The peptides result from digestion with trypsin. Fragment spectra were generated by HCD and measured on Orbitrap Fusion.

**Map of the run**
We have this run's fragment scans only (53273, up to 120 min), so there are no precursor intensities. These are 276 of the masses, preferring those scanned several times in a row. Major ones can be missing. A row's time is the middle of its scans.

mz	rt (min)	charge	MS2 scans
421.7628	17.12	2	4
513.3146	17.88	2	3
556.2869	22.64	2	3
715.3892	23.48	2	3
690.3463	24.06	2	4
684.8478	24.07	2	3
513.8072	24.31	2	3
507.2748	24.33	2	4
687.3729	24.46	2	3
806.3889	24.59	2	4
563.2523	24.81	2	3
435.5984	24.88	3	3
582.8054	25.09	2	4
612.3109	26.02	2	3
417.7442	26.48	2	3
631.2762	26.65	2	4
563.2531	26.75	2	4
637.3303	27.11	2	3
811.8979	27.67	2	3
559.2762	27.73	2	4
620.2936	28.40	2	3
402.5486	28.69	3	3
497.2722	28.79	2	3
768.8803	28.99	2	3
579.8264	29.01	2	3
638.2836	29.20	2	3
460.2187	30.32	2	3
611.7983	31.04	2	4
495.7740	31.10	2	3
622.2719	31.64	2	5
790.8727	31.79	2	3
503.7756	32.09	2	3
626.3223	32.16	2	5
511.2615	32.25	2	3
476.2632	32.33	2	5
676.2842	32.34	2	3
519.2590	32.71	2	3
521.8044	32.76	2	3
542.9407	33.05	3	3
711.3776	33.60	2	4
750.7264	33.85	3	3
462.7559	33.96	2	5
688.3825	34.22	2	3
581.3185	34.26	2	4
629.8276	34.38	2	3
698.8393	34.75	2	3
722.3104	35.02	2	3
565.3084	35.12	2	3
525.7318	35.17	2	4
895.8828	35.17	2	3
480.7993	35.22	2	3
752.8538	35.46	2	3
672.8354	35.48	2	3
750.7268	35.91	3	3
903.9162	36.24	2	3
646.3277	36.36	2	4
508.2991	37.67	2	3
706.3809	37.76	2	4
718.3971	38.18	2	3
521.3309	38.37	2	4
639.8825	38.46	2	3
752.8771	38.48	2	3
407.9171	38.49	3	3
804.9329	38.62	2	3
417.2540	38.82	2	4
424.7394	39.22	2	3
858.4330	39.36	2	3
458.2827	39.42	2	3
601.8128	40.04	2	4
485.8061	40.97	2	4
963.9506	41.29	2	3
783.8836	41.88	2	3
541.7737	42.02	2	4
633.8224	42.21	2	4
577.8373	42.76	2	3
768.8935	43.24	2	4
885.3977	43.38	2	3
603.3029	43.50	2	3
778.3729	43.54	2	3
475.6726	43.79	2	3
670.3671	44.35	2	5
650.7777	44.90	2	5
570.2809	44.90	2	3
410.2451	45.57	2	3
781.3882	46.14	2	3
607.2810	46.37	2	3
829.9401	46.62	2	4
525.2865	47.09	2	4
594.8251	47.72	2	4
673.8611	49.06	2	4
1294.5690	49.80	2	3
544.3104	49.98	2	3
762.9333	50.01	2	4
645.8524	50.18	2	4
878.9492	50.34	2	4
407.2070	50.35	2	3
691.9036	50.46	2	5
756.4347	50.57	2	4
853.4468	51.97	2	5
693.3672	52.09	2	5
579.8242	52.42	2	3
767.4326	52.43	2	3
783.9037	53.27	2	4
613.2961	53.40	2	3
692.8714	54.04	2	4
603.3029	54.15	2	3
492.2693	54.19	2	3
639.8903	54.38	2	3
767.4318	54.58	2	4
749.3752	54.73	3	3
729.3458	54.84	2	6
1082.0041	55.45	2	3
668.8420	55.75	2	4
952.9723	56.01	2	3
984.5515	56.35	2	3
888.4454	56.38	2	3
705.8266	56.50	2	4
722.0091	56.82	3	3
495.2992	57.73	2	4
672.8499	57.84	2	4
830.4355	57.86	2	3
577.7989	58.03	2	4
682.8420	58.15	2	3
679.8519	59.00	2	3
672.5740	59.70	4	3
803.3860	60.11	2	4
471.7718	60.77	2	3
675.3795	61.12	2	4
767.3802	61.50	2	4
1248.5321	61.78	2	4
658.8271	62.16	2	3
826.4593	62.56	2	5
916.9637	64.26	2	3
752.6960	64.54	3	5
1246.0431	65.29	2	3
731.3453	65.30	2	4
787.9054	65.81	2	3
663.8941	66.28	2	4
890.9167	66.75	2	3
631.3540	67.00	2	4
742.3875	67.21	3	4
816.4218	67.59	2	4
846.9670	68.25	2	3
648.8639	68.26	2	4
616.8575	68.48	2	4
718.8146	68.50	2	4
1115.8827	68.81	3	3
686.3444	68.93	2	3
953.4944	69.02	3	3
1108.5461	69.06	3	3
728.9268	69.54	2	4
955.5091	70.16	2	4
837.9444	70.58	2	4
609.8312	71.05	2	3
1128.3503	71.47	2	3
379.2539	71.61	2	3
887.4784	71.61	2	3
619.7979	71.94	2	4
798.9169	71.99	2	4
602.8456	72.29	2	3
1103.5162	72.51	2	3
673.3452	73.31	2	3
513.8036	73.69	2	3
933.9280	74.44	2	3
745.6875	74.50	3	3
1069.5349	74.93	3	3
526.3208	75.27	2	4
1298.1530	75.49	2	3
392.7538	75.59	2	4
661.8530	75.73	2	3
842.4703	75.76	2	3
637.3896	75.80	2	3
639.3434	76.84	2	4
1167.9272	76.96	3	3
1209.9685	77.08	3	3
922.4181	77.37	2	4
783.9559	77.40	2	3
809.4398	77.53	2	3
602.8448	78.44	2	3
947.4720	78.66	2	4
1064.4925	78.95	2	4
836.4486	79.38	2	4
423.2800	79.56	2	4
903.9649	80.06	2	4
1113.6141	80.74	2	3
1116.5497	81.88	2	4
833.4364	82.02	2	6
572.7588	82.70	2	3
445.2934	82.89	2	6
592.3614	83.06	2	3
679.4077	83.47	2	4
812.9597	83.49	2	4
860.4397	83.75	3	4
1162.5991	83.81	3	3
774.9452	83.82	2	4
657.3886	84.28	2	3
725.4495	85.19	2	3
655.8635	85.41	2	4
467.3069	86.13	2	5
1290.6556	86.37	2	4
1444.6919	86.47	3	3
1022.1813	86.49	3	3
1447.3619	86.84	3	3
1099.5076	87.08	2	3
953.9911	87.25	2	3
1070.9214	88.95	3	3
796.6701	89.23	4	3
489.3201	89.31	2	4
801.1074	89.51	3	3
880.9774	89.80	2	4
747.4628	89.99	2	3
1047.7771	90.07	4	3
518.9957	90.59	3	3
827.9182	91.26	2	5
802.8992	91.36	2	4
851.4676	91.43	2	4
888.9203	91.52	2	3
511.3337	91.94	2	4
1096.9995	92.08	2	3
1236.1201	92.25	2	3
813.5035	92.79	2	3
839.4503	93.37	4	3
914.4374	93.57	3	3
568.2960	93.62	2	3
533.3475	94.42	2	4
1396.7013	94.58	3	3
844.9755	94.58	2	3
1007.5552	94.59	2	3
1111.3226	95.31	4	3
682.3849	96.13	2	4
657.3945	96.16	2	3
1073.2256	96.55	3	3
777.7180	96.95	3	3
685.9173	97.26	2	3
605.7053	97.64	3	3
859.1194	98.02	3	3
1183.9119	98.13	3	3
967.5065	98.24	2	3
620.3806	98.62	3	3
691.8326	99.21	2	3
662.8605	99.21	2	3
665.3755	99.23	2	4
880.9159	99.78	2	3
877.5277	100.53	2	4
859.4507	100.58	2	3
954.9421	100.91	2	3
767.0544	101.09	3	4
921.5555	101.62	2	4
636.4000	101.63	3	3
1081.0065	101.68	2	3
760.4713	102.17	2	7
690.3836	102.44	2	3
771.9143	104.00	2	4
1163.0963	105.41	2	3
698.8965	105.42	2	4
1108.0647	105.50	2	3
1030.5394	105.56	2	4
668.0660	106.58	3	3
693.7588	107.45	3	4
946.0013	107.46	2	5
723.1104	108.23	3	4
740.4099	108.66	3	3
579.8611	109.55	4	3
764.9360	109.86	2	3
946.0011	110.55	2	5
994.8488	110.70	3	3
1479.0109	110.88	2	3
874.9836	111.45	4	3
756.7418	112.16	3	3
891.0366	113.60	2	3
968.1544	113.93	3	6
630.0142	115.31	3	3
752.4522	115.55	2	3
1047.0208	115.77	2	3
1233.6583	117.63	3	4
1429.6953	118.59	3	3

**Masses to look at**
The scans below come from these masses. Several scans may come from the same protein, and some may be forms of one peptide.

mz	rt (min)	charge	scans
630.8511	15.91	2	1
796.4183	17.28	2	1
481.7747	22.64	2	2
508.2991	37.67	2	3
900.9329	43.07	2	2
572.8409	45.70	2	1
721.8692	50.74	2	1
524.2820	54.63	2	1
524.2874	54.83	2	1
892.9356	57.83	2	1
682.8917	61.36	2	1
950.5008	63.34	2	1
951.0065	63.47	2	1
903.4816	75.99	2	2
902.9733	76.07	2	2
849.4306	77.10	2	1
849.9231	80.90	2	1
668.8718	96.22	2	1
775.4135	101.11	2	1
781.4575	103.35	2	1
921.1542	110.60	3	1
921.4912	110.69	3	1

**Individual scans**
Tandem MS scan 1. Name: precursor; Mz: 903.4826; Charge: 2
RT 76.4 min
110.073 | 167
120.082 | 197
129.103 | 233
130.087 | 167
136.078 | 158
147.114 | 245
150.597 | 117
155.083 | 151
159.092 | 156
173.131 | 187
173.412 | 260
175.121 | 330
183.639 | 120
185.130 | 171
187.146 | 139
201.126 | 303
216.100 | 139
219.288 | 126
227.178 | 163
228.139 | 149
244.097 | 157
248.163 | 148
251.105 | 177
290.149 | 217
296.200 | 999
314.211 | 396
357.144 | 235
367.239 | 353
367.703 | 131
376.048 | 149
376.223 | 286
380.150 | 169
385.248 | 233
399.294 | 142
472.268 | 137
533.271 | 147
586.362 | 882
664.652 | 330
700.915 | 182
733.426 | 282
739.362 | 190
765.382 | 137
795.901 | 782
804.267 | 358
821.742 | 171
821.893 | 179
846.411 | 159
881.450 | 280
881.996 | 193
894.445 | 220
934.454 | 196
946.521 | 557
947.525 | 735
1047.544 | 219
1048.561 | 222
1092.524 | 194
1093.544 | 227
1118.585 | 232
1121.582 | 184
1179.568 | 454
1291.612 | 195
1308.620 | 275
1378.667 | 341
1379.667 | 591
ID: ISLLAQSDEDFPIQTK picked at isotope +1
Confidence: 95%
Fragment ions:
y1: 147.114
y2: 248.163
y3: 376.223
y5: 586.362
y6: 733.426
y9: 1092.524
y10: 1179.568
y12: 1378.667
b2: 201.126
b3: 314.211
y1-H2O: 129.103
y1-NH3: 130.087
b3-H2O: 296.200
a2: 173.131
internal-SLLA: 385.248
imm(F): 120.082
y12 iso1: 1379.667

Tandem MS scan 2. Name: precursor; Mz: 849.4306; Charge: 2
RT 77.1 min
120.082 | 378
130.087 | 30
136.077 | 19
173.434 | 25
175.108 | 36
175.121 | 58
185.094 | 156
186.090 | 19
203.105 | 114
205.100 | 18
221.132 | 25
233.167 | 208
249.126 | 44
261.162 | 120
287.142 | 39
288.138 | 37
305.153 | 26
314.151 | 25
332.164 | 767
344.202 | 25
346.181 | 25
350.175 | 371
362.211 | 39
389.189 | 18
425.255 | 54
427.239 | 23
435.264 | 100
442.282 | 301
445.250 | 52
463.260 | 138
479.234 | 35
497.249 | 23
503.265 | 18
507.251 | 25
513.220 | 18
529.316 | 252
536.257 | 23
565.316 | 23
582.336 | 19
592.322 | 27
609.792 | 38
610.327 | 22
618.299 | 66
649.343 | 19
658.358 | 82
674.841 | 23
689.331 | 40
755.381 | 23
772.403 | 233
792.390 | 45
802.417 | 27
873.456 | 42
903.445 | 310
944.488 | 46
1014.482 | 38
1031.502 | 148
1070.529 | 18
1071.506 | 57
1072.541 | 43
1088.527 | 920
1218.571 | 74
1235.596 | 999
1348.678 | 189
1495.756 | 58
ID: TTFIFGQMNESPGLR
Confidence: 99%
Fragment ions:
y1: 175.121
y4: 442.282
y5: 529.316
y6: 658.358
y7: 772.403
y8: 903.445
y9: 1031.502
y10: 1088.527
y11: 1235.596
y11++: 618.299
y12: 1348.678
y12++: 674.841
y13: 1495.756
b2: 203.105
b3: 350.175
b4: 463.260
b5: 610.327
y4-NH3: 425.255
y7-NH3: 755.381
y9-NH3: 1014.482
y9-H2O++: 507.251
y10-NH3: 1071.506
y10-NH3++: 536.257
y11-NH3: 1218.571
y11-NH3++: 609.792
b2-H2O: 185.094
b3-H2O: 332.164
b4-H2O: 445.250
b5-H2O: 592.322
b6-H2O: 649.343
a2: 175.108
a4: 435.264
a5: 582.336
internal-GQ: 186.090
internal-FG: 205.100
internal-TF-CO: 221.132
internal-FI-CO: 233.167
internal-TF: 249.126
internal-FI: 261.162
internal-TFI-H2O: 344.202
internal-TFI: 362.211
imm(F): 120.082

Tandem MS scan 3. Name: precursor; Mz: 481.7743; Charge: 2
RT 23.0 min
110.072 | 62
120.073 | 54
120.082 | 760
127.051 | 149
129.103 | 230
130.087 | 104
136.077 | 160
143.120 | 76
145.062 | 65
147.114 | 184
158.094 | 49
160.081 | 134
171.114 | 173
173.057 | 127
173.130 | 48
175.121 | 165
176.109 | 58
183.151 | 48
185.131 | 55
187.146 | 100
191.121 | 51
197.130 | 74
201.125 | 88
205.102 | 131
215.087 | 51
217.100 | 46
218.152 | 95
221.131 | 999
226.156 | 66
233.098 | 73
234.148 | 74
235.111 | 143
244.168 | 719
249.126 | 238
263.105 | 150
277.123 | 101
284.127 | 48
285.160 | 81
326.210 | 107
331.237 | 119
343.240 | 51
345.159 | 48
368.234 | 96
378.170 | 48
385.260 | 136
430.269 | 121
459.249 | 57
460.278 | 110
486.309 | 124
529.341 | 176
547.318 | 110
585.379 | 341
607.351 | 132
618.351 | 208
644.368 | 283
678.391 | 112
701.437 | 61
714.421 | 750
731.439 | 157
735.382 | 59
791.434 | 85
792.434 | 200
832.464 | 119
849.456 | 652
ID: IGNAFELAK
Confidence: 99%
Fragment ions:
y1: 147.114
y2: 218.152
y3: 331.237
y4: 460.278
y5: 607.351
y6: 678.391
y7: 792.434
y8: 849.456
b2: 171.114
b3: 285.160
y1-H2O: 129.103
y1-NH3: 130.087
y2-NH3: 201.125
a2: 143.120
imm(F): 120.082

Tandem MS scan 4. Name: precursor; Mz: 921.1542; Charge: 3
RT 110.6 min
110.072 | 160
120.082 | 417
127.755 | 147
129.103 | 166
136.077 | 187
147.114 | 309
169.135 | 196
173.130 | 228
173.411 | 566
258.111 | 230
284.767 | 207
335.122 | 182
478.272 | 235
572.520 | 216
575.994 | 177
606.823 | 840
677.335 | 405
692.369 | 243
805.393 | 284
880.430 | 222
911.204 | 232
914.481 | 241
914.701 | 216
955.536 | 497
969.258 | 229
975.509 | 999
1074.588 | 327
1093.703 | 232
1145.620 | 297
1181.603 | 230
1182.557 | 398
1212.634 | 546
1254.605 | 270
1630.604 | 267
ID: RVDELASALQELGFSAVGIQGDMVQK
Confidence: 90%
Fragment ions:
y1: 147.114
y6: 677.335
y7: 805.393
y9: 975.509
y10: 1074.588
y11: 1145.620
b9: 955.536
b9++: 478.272
b11: 1212.634
b11++: 606.823
y1-H2O: 129.103
internal-QE: 258.111
imm(F): 120.082

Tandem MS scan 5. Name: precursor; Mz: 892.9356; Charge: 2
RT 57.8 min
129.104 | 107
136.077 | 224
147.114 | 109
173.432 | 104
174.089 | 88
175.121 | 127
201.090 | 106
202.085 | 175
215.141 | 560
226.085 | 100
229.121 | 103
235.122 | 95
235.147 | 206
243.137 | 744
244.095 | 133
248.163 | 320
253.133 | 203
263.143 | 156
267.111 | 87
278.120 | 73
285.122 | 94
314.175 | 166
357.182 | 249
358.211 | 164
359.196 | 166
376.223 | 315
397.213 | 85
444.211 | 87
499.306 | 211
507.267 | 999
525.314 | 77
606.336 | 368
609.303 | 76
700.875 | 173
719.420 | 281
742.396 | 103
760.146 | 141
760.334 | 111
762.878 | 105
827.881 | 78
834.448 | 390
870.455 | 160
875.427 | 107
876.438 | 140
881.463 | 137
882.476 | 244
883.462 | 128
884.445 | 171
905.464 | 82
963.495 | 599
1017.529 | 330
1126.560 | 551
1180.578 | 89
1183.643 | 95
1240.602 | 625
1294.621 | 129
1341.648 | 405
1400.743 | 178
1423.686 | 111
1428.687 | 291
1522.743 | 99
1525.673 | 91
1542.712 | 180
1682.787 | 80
ID: LENSTNYEDLVMQTK
Confidence: 99%
Fragment ions:
y1: 147.114
y2: 248.163
y3: 376.223
y4: 507.267
y5: 606.336
y6: 719.420
y7: 834.448
y8: 963.495
y9: 1126.560
y10: 1240.602
y11: 1341.648
y12: 1428.687
y13: 1542.712
b2: 243.137
b3: 357.182
b4: 444.211
y1-H2O: 129.104
y3-H2O: 358.211
y3-NH3: 359.196
y14-NH3++: 827.881
a2: 215.141
internal-NS-CO: 174.089
internal-NS: 202.085
internal-EN-H2O: 226.085
internal-DL: 229.121
internal-EN: 244.095
imm(Y): 136.077

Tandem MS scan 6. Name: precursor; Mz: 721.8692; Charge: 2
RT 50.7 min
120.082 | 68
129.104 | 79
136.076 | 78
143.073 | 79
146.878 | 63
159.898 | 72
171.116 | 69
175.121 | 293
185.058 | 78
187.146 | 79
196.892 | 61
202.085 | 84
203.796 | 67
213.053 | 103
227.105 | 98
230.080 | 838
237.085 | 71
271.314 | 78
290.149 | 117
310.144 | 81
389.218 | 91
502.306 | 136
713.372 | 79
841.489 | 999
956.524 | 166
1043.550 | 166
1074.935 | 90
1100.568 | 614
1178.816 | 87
ID: DNLGSDPEIIVDR
Confidence: 99%
Fragment ions:
y1: 175.121
y2: 290.149
y3: 389.218
y4: 502.306
y7: 841.489
y8: 956.524
y9: 1043.550
y10: 1100.568
b2: 230.080
b2-NH3: 213.053
a2: 202.085
internal-LG: 171.116
internal-PE: 227.105

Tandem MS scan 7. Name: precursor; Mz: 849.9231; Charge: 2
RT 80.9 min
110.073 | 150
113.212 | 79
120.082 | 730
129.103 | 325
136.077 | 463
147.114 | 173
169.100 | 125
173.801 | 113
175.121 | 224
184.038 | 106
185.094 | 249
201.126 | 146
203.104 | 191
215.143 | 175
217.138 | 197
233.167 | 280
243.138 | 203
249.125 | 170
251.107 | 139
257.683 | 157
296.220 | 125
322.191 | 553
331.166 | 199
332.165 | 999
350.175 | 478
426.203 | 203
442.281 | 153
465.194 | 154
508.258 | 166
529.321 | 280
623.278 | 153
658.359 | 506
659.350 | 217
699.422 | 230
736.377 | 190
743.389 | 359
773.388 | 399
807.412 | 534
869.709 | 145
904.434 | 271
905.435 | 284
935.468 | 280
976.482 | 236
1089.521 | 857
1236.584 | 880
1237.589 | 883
Relative to scan 2, the neutral mass is about 0.98 Da heavier. The peaks in common include scan 2's b2, b3, y1, y4, y5 and y6. Moved by the same mass: that scan's y7 to 773.388, y8 to 904.434, y10 to 1089.521, y11 to 1236.584.
ID: TTFIFGQMN(+0.98)ESPGLR
Confidence: 99%
Fragment ions:
y1: 175.121
y4: 442.281
y5: 529.321
y6: 658.359
y7: 773.388
y8: 904.434
y10: 1089.521
y11: 1236.584
b2: 203.104
b3: 350.175
b2-H2O: 185.094
b3-H2O: 332.165
internal-TF: 249.125
imm(F): 120.082
y8 iso1: 905.435
y11 iso1: 1237.589

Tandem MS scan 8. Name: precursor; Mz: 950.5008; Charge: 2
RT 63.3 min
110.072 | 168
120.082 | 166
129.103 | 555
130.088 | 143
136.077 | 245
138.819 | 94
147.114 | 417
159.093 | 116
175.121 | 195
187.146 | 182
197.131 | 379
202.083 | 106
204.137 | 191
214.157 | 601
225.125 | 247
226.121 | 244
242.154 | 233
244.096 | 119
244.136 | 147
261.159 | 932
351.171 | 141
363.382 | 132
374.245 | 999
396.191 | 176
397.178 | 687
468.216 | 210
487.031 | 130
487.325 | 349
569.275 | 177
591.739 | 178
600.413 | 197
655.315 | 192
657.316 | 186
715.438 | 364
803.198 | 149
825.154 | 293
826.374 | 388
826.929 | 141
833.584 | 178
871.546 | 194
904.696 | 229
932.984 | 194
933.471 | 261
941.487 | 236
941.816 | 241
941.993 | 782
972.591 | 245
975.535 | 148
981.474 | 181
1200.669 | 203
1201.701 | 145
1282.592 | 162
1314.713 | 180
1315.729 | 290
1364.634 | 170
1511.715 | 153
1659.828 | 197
ID: QLGDATNNNTGVDLILNK
Confidence: 99%
Fragment ions:
y1: 147.114
y2: 261.159
y3: 374.245
y4: 487.325
y5: 600.413
y6: 715.438
y8: 871.546
y9: 972.591
y11: 1200.669
y12: 1314.713
b2: 242.154
y1-H2O: 129.103
y1-NH3: 130.088
y2-NH3: 244.136
b2-NH3: 225.125
b4-H2O: 396.191
b4-NH3: 397.178
b5-NH3: 468.216
b13-H2O: 1282.592
a2: 214.157
precursor-H2O++: 941.487
precursor-NH3++: 941.993
internal-GDA: 244.096

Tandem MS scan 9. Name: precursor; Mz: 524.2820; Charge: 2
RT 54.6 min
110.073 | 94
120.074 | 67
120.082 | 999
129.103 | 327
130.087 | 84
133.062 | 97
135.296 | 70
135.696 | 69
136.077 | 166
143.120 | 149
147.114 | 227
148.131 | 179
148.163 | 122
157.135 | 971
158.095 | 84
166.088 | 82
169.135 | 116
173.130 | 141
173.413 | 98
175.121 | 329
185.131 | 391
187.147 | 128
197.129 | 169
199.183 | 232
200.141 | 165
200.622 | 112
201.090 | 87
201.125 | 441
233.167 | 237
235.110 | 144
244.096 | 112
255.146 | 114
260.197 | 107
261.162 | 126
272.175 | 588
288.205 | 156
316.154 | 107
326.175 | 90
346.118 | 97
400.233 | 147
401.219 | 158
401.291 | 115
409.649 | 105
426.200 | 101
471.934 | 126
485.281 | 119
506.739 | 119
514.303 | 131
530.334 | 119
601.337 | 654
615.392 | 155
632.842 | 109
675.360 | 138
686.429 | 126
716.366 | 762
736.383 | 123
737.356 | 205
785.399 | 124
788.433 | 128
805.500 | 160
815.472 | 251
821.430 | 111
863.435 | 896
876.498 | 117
ID: ALFDSIEPR
Confidence: 99%
Fragment ions:
y1: 175.121
y2: 272.175
y3: 401.219
y4: 514.303
y5: 601.337
y6: 716.366
y7: 863.435
b2: 185.131
y1-NH3: 158.095
y2-NH3: 255.146
a2: 157.135
internal-SI-CO: 173.130
internal-SI: 201.125
internal-LF-CO: 233.167
internal-LF: 261.162
internal-DSI: 316.154
imm(F): 120.082

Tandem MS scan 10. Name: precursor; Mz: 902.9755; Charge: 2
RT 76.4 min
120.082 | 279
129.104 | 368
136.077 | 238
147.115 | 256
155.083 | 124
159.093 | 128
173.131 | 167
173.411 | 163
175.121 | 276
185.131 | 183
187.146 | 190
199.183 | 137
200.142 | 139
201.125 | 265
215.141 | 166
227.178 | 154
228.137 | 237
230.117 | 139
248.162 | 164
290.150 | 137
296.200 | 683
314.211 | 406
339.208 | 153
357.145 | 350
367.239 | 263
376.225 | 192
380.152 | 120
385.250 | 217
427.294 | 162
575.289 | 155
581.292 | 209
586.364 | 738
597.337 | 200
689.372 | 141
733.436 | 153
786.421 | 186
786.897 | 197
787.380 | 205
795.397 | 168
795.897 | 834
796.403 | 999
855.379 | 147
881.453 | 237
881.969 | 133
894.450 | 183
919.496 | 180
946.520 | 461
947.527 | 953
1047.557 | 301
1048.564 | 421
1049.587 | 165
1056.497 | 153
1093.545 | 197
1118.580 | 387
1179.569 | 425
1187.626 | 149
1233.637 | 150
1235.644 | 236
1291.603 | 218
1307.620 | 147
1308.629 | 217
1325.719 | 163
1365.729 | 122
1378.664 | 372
ID: ISLLAQSDEDFPIQTK
Confidence: 90%
Fragment ions:
y1: 147.115
y2: 248.162
y3: 376.225
y5: 586.364
y6: 733.436
y10: 1179.569
y11: 1307.620
y12: 1378.664
b2: 201.125
b3: 314.211
b4: 427.294
y1-H2O: 129.104
y10-H2O++: 581.292
b3-H2O: 296.200
a2: 173.131
precursor-NH3++: 894.450
internal-PIQ: 339.208
internal-SLLA: 385.250
imm(F): 120.082
y11 iso1: 1308.629

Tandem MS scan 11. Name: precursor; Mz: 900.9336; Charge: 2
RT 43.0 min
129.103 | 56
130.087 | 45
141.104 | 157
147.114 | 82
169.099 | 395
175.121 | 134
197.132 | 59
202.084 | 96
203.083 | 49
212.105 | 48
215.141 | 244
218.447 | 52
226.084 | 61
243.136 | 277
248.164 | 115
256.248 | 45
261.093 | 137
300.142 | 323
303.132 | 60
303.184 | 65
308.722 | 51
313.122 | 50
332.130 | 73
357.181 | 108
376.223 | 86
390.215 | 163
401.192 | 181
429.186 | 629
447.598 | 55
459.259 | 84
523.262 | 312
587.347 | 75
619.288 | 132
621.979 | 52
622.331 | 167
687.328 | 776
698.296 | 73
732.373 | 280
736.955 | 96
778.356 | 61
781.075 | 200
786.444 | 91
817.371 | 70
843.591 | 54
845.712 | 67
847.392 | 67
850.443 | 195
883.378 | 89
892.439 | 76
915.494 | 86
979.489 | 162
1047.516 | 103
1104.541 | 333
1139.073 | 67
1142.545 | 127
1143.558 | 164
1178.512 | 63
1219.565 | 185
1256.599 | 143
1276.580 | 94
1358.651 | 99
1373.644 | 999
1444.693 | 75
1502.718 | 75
Against scan 5, this peptide measures about 16.00 Da heavier. Recurring here: that scan's b2, b3, y1, y2 and y3. Moved by the same mass: scan 5's y4 to 523.262, y5 to 622.331, y7 to 850.443, y8 to 979.489, y9 to 1142.545.
ID: LENSTNYEDLVM(+15.99)QTK
Confidence: 99%
Fragment ions:
y1: 147.114
y2: 248.164
y3: 376.223
y4: 523.262
y5: 622.331
y7: 850.443
y8: 979.489
y9: 1142.545
y10: 1256.599
y12: 1444.693
b2: 243.136
b3: 357.181
y1-H2O: 129.103
y1-NH3: 130.087
y4-CH4SO: 459.259
y7-CH4SO: 786.444
y8-CH4SO: 915.494
a2: 215.141
internal-NST: 303.132
y9 iso1: 1143.558

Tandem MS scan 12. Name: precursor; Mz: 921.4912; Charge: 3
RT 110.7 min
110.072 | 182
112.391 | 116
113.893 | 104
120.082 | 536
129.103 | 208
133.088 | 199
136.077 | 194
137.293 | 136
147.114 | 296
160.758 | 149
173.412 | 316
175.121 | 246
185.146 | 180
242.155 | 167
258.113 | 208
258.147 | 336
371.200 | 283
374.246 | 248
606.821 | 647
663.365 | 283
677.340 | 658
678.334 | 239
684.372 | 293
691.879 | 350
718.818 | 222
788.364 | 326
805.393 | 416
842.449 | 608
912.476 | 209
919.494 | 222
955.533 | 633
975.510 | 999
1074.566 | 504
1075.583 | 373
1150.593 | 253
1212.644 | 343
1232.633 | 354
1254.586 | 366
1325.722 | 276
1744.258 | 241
ID: RVDELASALQELGFSAVGIQGDMVQK picked at isotope +1
Confidence: 99%
Fragment ions:
y1: 147.114
y3: 374.246
y6: 677.340
y7: 805.393
y9: 975.510
y10: 1074.566
y12: 1232.633
b3: 371.200
b6: 684.372
b8: 842.449
b9: 955.533
b11: 1212.644
b11++: 606.821
b12: 1325.722
b12++: 663.365
b13++: 691.879
y1-H2O: 129.103
y2-NH3: 258.147
y7-NH3: 788.364
internal-LQ: 242.155
internal-QE: 258.113
imm(F): 120.082

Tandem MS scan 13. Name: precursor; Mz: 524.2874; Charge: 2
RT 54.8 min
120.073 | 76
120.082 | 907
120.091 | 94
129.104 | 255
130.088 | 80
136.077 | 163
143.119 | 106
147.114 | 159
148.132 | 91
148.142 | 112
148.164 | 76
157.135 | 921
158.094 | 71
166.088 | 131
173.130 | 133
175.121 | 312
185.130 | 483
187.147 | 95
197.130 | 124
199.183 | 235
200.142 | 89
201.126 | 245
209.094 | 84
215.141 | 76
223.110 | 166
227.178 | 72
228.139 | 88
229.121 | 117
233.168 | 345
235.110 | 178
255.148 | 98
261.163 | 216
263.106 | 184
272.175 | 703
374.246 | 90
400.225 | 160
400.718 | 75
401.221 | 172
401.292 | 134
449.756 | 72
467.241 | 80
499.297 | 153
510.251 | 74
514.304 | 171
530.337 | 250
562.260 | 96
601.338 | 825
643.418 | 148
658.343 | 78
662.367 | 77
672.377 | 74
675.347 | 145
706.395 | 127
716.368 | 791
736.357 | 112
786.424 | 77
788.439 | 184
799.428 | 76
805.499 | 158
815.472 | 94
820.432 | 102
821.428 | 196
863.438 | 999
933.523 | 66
The same precursor as scan 9 and at about the same time. Shared peaks include scan 9's b2, y1, y2, y3, y4, y5, y6 and y7.
ID: ALFDSIEPR
Confidence: 90%
Fragment ions:
y1: 175.121
y2: 272.175
y3: 401.221
y4: 514.304
y5: 601.338
y6: 716.368
y7: 863.438
b2: 185.130
y1-NH3: 158.094
y2-NH3: 255.148
a2: 157.135
internal-SI-CO: 173.130
internal-SI: 201.126
internal-LF-CO: 233.168
internal-FD-CO: 235.110
internal-LF: 261.163
internal-FD: 263.106
imm(F): 120.082

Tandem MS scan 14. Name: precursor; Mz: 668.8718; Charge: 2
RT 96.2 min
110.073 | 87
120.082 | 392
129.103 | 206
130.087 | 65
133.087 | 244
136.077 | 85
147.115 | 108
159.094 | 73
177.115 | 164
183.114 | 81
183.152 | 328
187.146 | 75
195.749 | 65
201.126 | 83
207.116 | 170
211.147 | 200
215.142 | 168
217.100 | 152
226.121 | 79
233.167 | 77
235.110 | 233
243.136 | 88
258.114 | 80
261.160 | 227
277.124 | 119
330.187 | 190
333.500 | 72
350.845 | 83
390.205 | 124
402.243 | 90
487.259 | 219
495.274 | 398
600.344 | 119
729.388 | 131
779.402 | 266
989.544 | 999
ID: FSIPLFEIENK
Confidence: 99%
Fragment ions:
y1: 147.115
y2: 261.160
y3: 390.205
y6: 779.402
y8: 989.544
y8++: 495.274
b2: 235.110
y1-H2O: 129.103
y1-NH3: 130.087
b2-H2O: 217.100
b3-H2O: 330.187
a2: 207.116
internal-SI-H2O: 183.114
internal-IP-CO: 183.152
internal-SI: 201.126
internal-IP: 211.147
internal-EI-CO: 215.142
internal-EI: 243.136
internal-FE: 277.124
internal-PLFE: 487.259
internal-PLFEI: 600.344
internal-PLFEIE: 729.388
imm(F): 120.082

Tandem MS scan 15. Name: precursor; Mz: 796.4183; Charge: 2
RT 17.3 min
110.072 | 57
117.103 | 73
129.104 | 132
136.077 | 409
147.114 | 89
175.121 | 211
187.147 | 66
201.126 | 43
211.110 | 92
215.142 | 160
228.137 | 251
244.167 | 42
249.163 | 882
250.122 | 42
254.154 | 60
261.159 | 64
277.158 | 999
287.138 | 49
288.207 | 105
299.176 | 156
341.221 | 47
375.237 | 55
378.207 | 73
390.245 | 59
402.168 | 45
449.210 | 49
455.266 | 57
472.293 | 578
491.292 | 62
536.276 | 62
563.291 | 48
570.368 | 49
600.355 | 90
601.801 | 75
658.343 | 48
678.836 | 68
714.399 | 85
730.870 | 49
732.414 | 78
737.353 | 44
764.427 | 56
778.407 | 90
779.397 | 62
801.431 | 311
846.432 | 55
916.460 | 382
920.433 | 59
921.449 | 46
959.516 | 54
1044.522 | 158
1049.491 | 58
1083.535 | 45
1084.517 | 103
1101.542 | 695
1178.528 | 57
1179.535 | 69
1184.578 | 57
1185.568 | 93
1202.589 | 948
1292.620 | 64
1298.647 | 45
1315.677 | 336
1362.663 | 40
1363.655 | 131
ID: IYITGQDSNQPSLR
Confidence: 99%
Fragment ions:
y1: 175.121
y2: 288.207
y3: 375.237
y4: 472.293
y5: 600.355
y6: 714.399
y7: 801.431
y8: 916.460
y9: 1044.522
y10: 1101.542
y11: 1202.589
y11++: 601.801
y12: 1315.677
y12++: 658.343
b2: 277.158
b3: 390.245
b4: 491.292
y4-NH3: 455.266
y10-H2O: 1083.535
y10-NH3: 1084.517
y11-H2O: 1184.578
y11-NH3: 1185.568
y12-NH3: 1298.647
y13-H2O++: 730.870
a2: 249.163
internal-IT-CO: 187.147
internal-SL: 201.126
internal-IT: 215.142
internal-TGQ: 287.138
internal-YIT: 378.207
internal-TGQD: 402.168
imm(Y): 136.077

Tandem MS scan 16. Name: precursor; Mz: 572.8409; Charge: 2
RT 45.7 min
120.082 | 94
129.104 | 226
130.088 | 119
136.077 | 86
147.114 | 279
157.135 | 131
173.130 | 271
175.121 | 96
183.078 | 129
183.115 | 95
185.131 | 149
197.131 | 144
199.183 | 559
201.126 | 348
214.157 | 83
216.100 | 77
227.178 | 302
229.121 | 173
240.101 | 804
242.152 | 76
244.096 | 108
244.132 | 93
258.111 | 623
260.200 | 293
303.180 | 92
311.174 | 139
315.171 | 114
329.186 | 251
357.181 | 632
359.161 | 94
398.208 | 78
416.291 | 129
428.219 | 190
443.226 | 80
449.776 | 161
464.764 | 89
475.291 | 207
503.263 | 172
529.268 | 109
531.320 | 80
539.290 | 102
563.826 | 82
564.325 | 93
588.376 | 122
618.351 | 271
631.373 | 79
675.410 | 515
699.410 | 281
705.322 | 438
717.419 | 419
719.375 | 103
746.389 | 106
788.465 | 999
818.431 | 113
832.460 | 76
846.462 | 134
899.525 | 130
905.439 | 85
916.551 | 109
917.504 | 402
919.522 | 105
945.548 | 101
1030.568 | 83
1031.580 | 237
ID: LDQLSINTLK
Confidence: 99%
Fragment ions:
y1: 147.114
y2: 260.200
y4: 475.291
y5: 588.376
y6: 675.410
y8: 916.551
y9: 1031.580
b2: 229.121
b3: 357.181
y1-H2O: 129.104
y1-NH3: 130.088
y8-NH3: 899.525
y8-H2O++: 449.776
b5-H2O: 539.290
a2: 201.126
a3: 329.186
precursor-H2O++: 563.826
precursor-NH3++: 564.325
internal-SIN: 315.171

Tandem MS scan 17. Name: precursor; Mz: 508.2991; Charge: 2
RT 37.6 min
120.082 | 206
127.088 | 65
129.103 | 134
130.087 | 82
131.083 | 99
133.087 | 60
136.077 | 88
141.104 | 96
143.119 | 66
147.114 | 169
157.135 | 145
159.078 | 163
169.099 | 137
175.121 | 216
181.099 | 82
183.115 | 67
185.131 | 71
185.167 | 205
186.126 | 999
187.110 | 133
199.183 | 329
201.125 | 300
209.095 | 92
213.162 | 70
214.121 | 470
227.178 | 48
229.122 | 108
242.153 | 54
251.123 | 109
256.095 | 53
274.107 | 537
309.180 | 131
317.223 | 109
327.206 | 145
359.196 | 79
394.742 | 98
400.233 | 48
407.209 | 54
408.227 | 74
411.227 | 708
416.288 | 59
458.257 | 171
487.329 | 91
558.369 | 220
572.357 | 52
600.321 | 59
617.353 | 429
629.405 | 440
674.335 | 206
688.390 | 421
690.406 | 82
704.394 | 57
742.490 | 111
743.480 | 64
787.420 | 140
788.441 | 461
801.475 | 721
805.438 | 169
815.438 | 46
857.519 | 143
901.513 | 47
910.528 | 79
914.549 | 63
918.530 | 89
ID: TGDIAAAVGLK
Confidence: 99%
Fragment ions:
y1: 147.114
y3: 317.223
y4: 416.288
y5: 487.329
y6: 558.369
y7: 629.405
y8: 742.490
y9: 857.519
y10: 914.549
b2: 159.078
b3: 274.107
y1-H2O: 129.103
y1-NH3: 130.087
b3-H2O: 256.095
a2: 131.083
internal-AAA: 214.121
internal-AAV: 242.153
internal-IAAA: 327.206

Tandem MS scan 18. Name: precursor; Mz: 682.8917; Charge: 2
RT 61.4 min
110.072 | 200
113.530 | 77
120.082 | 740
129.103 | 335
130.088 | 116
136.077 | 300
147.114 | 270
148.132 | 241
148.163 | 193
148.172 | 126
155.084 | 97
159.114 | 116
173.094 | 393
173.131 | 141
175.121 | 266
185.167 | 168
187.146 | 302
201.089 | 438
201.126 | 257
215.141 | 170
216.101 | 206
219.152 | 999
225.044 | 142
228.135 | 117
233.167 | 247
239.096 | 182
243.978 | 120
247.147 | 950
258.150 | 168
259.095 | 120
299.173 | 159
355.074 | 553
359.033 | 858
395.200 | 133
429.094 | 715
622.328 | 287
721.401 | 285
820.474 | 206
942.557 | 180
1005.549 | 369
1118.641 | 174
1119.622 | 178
ID: VFIGQVVLNTM(+15.99)K
Confidence: 99%
Fragment ions:
y1: 147.114
y3: 395.200
y5: 622.328
y6: 721.401
y7: 820.474
y9: 1005.549
y10: 1118.641
b2: 247.147
y1-H2O: 129.103
y1-NH3: 130.088
a2: 219.152
internal-IGQ: 299.173
imm(F): 120.082

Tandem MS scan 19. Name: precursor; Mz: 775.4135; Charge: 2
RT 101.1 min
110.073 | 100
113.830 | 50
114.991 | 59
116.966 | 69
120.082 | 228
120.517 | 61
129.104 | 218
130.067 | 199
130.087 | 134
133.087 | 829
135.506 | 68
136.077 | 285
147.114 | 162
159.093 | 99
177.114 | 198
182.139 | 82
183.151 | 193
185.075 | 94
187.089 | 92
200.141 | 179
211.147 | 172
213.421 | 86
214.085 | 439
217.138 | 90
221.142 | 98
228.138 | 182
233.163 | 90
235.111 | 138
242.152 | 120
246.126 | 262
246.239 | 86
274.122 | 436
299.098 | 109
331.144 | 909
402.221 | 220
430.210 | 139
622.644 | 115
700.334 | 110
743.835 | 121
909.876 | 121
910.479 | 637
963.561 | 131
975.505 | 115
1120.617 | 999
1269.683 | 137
ID: SWGVPIPIFYNEK
Confidence: 99%
Fragment ions:
y1: 147.114
y5: 700.334
y7: 910.479
y9: 1120.617
b2: 274.122
b3: 331.144
b4: 430.210
y1-H2O: 129.104
y1-NH3: 130.087
a2: 246.126
a4: 402.221
internal-PI-CO: 183.151
internal-PI: 211.147
imm(F): 120.082
imm(Y): 136.077
imm(W): 159.093

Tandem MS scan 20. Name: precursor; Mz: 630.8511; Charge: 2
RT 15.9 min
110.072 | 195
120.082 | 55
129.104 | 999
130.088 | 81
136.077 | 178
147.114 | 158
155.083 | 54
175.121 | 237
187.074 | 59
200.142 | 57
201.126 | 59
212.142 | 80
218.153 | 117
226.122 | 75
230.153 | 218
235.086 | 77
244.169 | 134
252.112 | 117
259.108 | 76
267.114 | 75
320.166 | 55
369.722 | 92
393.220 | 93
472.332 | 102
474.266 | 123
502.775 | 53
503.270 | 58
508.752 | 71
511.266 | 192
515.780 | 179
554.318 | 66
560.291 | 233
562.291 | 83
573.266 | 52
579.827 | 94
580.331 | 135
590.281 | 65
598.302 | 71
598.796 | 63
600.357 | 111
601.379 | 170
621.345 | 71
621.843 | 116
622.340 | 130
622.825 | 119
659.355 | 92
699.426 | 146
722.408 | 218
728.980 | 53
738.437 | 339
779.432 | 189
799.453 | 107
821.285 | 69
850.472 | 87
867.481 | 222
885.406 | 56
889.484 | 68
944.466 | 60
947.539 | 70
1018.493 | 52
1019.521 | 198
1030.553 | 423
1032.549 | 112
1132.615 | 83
ID: KLSQEITNEAK
Confidence: 90%
Fragment ions:
y1: 147.114
y2: 218.153
y5: 562.291
y1-H2O: 129.104
y1-NH3: 130.088
y2-NH3: 201.126
precursor-H2O++: 621.843
precursor-NH3++: 622.340

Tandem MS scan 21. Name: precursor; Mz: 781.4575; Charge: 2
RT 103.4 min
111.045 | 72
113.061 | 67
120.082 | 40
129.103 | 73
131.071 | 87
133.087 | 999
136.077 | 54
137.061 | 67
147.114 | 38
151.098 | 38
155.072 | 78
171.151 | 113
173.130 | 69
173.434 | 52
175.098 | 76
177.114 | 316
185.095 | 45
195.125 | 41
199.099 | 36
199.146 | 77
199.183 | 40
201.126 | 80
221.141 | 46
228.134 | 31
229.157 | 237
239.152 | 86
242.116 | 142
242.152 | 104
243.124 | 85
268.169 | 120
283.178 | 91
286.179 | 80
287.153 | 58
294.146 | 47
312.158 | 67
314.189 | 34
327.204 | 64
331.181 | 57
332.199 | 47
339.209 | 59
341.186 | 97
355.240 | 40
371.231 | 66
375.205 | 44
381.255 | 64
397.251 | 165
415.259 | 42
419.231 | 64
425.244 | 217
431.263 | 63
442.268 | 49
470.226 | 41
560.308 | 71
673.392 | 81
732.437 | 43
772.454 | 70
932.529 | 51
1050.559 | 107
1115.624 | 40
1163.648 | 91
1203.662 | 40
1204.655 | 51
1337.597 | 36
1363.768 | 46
ID: VVSIIDYVIEVQGK
Confidence: 99%
Fragment ions:
y1: 147.114
y3: 332.199
y4: 431.263
y5: 560.308
y6: 673.392
y7: 772.454
y9: 1050.559
y10: 1163.648
y12: 1363.768
b2: 199.146
b3: 286.179
y1-H2O: 129.103
b3-H2O: 268.169
b4-H2O: 381.255
a2: 171.151
imm(Y): 136.077

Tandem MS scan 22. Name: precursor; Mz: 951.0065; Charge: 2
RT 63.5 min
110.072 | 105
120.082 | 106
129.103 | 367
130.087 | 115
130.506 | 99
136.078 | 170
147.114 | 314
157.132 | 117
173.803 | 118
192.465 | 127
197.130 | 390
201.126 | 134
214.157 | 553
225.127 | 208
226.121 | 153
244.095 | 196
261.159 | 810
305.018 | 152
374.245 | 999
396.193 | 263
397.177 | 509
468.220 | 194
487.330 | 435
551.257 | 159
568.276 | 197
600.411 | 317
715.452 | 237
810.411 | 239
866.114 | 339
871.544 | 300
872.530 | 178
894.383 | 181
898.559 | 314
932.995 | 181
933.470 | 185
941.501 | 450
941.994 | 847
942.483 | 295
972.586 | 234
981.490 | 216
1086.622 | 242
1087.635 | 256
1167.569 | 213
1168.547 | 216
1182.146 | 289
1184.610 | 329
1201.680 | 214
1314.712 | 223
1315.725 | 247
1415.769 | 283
ID: QLGDATNNNTGVDLILNK picked at isotope +1
Confidence: 99%
Fragment ions:
y1: 147.114
y2: 261.159
y3: 374.245
y4: 487.330
y5: 600.411
y6: 715.452
y8: 871.544
y9: 972.586
y10: 1086.622
y12: 1314.712
y13: 1415.769
y1-H2O: 129.103
y1-NH3: 130.087
b2-NH3: 225.127
b4-H2O: 396.193
b4-NH3: 397.177
b5-NH3: 468.220
b6-H2O: 568.276
b12-H2O: 1167.569
b12-NH3: 1168.547
a2: 214.157
precursor-H2O++: 941.501
precursor-NH3++: 941.994
internal-GDA: 244.095
y12 iso1: 1315.725

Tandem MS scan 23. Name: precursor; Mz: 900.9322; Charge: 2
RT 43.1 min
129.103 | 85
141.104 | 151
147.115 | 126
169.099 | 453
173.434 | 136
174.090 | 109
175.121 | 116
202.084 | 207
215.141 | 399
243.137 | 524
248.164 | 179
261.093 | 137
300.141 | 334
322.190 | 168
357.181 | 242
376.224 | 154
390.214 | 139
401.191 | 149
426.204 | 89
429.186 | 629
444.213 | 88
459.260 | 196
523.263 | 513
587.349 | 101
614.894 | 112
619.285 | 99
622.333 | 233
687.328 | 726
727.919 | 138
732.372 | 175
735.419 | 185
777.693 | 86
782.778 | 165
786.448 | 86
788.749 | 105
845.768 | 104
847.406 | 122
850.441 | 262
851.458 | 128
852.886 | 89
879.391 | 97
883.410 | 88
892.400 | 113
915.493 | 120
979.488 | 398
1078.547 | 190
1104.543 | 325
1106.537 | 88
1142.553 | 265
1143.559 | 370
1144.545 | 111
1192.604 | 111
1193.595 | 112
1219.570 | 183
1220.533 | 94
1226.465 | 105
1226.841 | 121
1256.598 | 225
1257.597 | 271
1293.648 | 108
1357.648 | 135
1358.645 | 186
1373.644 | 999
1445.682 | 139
Same precursor as scan 11 and at about the same time. Shared peaks include scan 11's y2, y3, y4, y5, y7, y8, y9 and y10.
ID: LENSTNYEDLVM(+15.99)QTK
Confidence: 99%
Fragment ions:
y1: 147.115
y2: 248.164
y3: 376.224
y4: 523.263
y5: 622.333
y6: 735.419
y7: 850.441
y8: 979.488
y9: 1142.553
y10: 1256.598
y11: 1357.648
b2: 243.137
b3: 357.181
b4: 444.213
y1-H2O: 129.103
y4-CH4SO: 459.260
y7-CH4SO: 786.448
y8-CH4SO: 915.493
y10-CH4SO: 1192.604
y11-CH4SO: 1293.648
b4-H2O: 426.204
a2: 215.141
y9 iso1: 1143.559
y10 iso1: 1257.597
y11 iso1: 1358.645

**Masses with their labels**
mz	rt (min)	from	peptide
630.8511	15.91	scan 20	KLSQEITNEAK
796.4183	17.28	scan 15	IYITGQDSNQPSLR
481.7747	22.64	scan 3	IGNAFELAK
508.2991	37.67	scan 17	TGDIAAAVGLK
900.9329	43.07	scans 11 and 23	LENSTNYEDLVM(+15.99)QTK
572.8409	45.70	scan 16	LDQLSINTLK
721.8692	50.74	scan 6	DNLGSDPEIIVDR
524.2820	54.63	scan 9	ALFDSIEPR
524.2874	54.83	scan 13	ALFDSIEPR
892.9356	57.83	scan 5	LENSTNYEDLVMQTK
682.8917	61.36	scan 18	VFIGQVVLNTM(+15.99)K
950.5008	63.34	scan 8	QLGDATNNNTGVDLILNK
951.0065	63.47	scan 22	QLGDATNNNTGVDLILNK picked at isotope +1
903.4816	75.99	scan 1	ISLLAQSDEDFPIQTK picked at isotope +1
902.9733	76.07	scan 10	ISLLAQSDEDFPIQTK
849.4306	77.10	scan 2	TTFIFGQMNESPGLR
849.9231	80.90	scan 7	TTFIFGQMN(+0.98)ESPGLR
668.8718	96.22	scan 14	FSIPLFEIENK
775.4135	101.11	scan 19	SWGVPIPIFYNEK
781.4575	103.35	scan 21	VVSIIDYVIEVQGK
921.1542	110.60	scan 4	RVDELASALQELGFSAVGIQGDMVQK
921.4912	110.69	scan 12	RVDELASALQELGFSAVGIQGDMVQK picked at isotope +1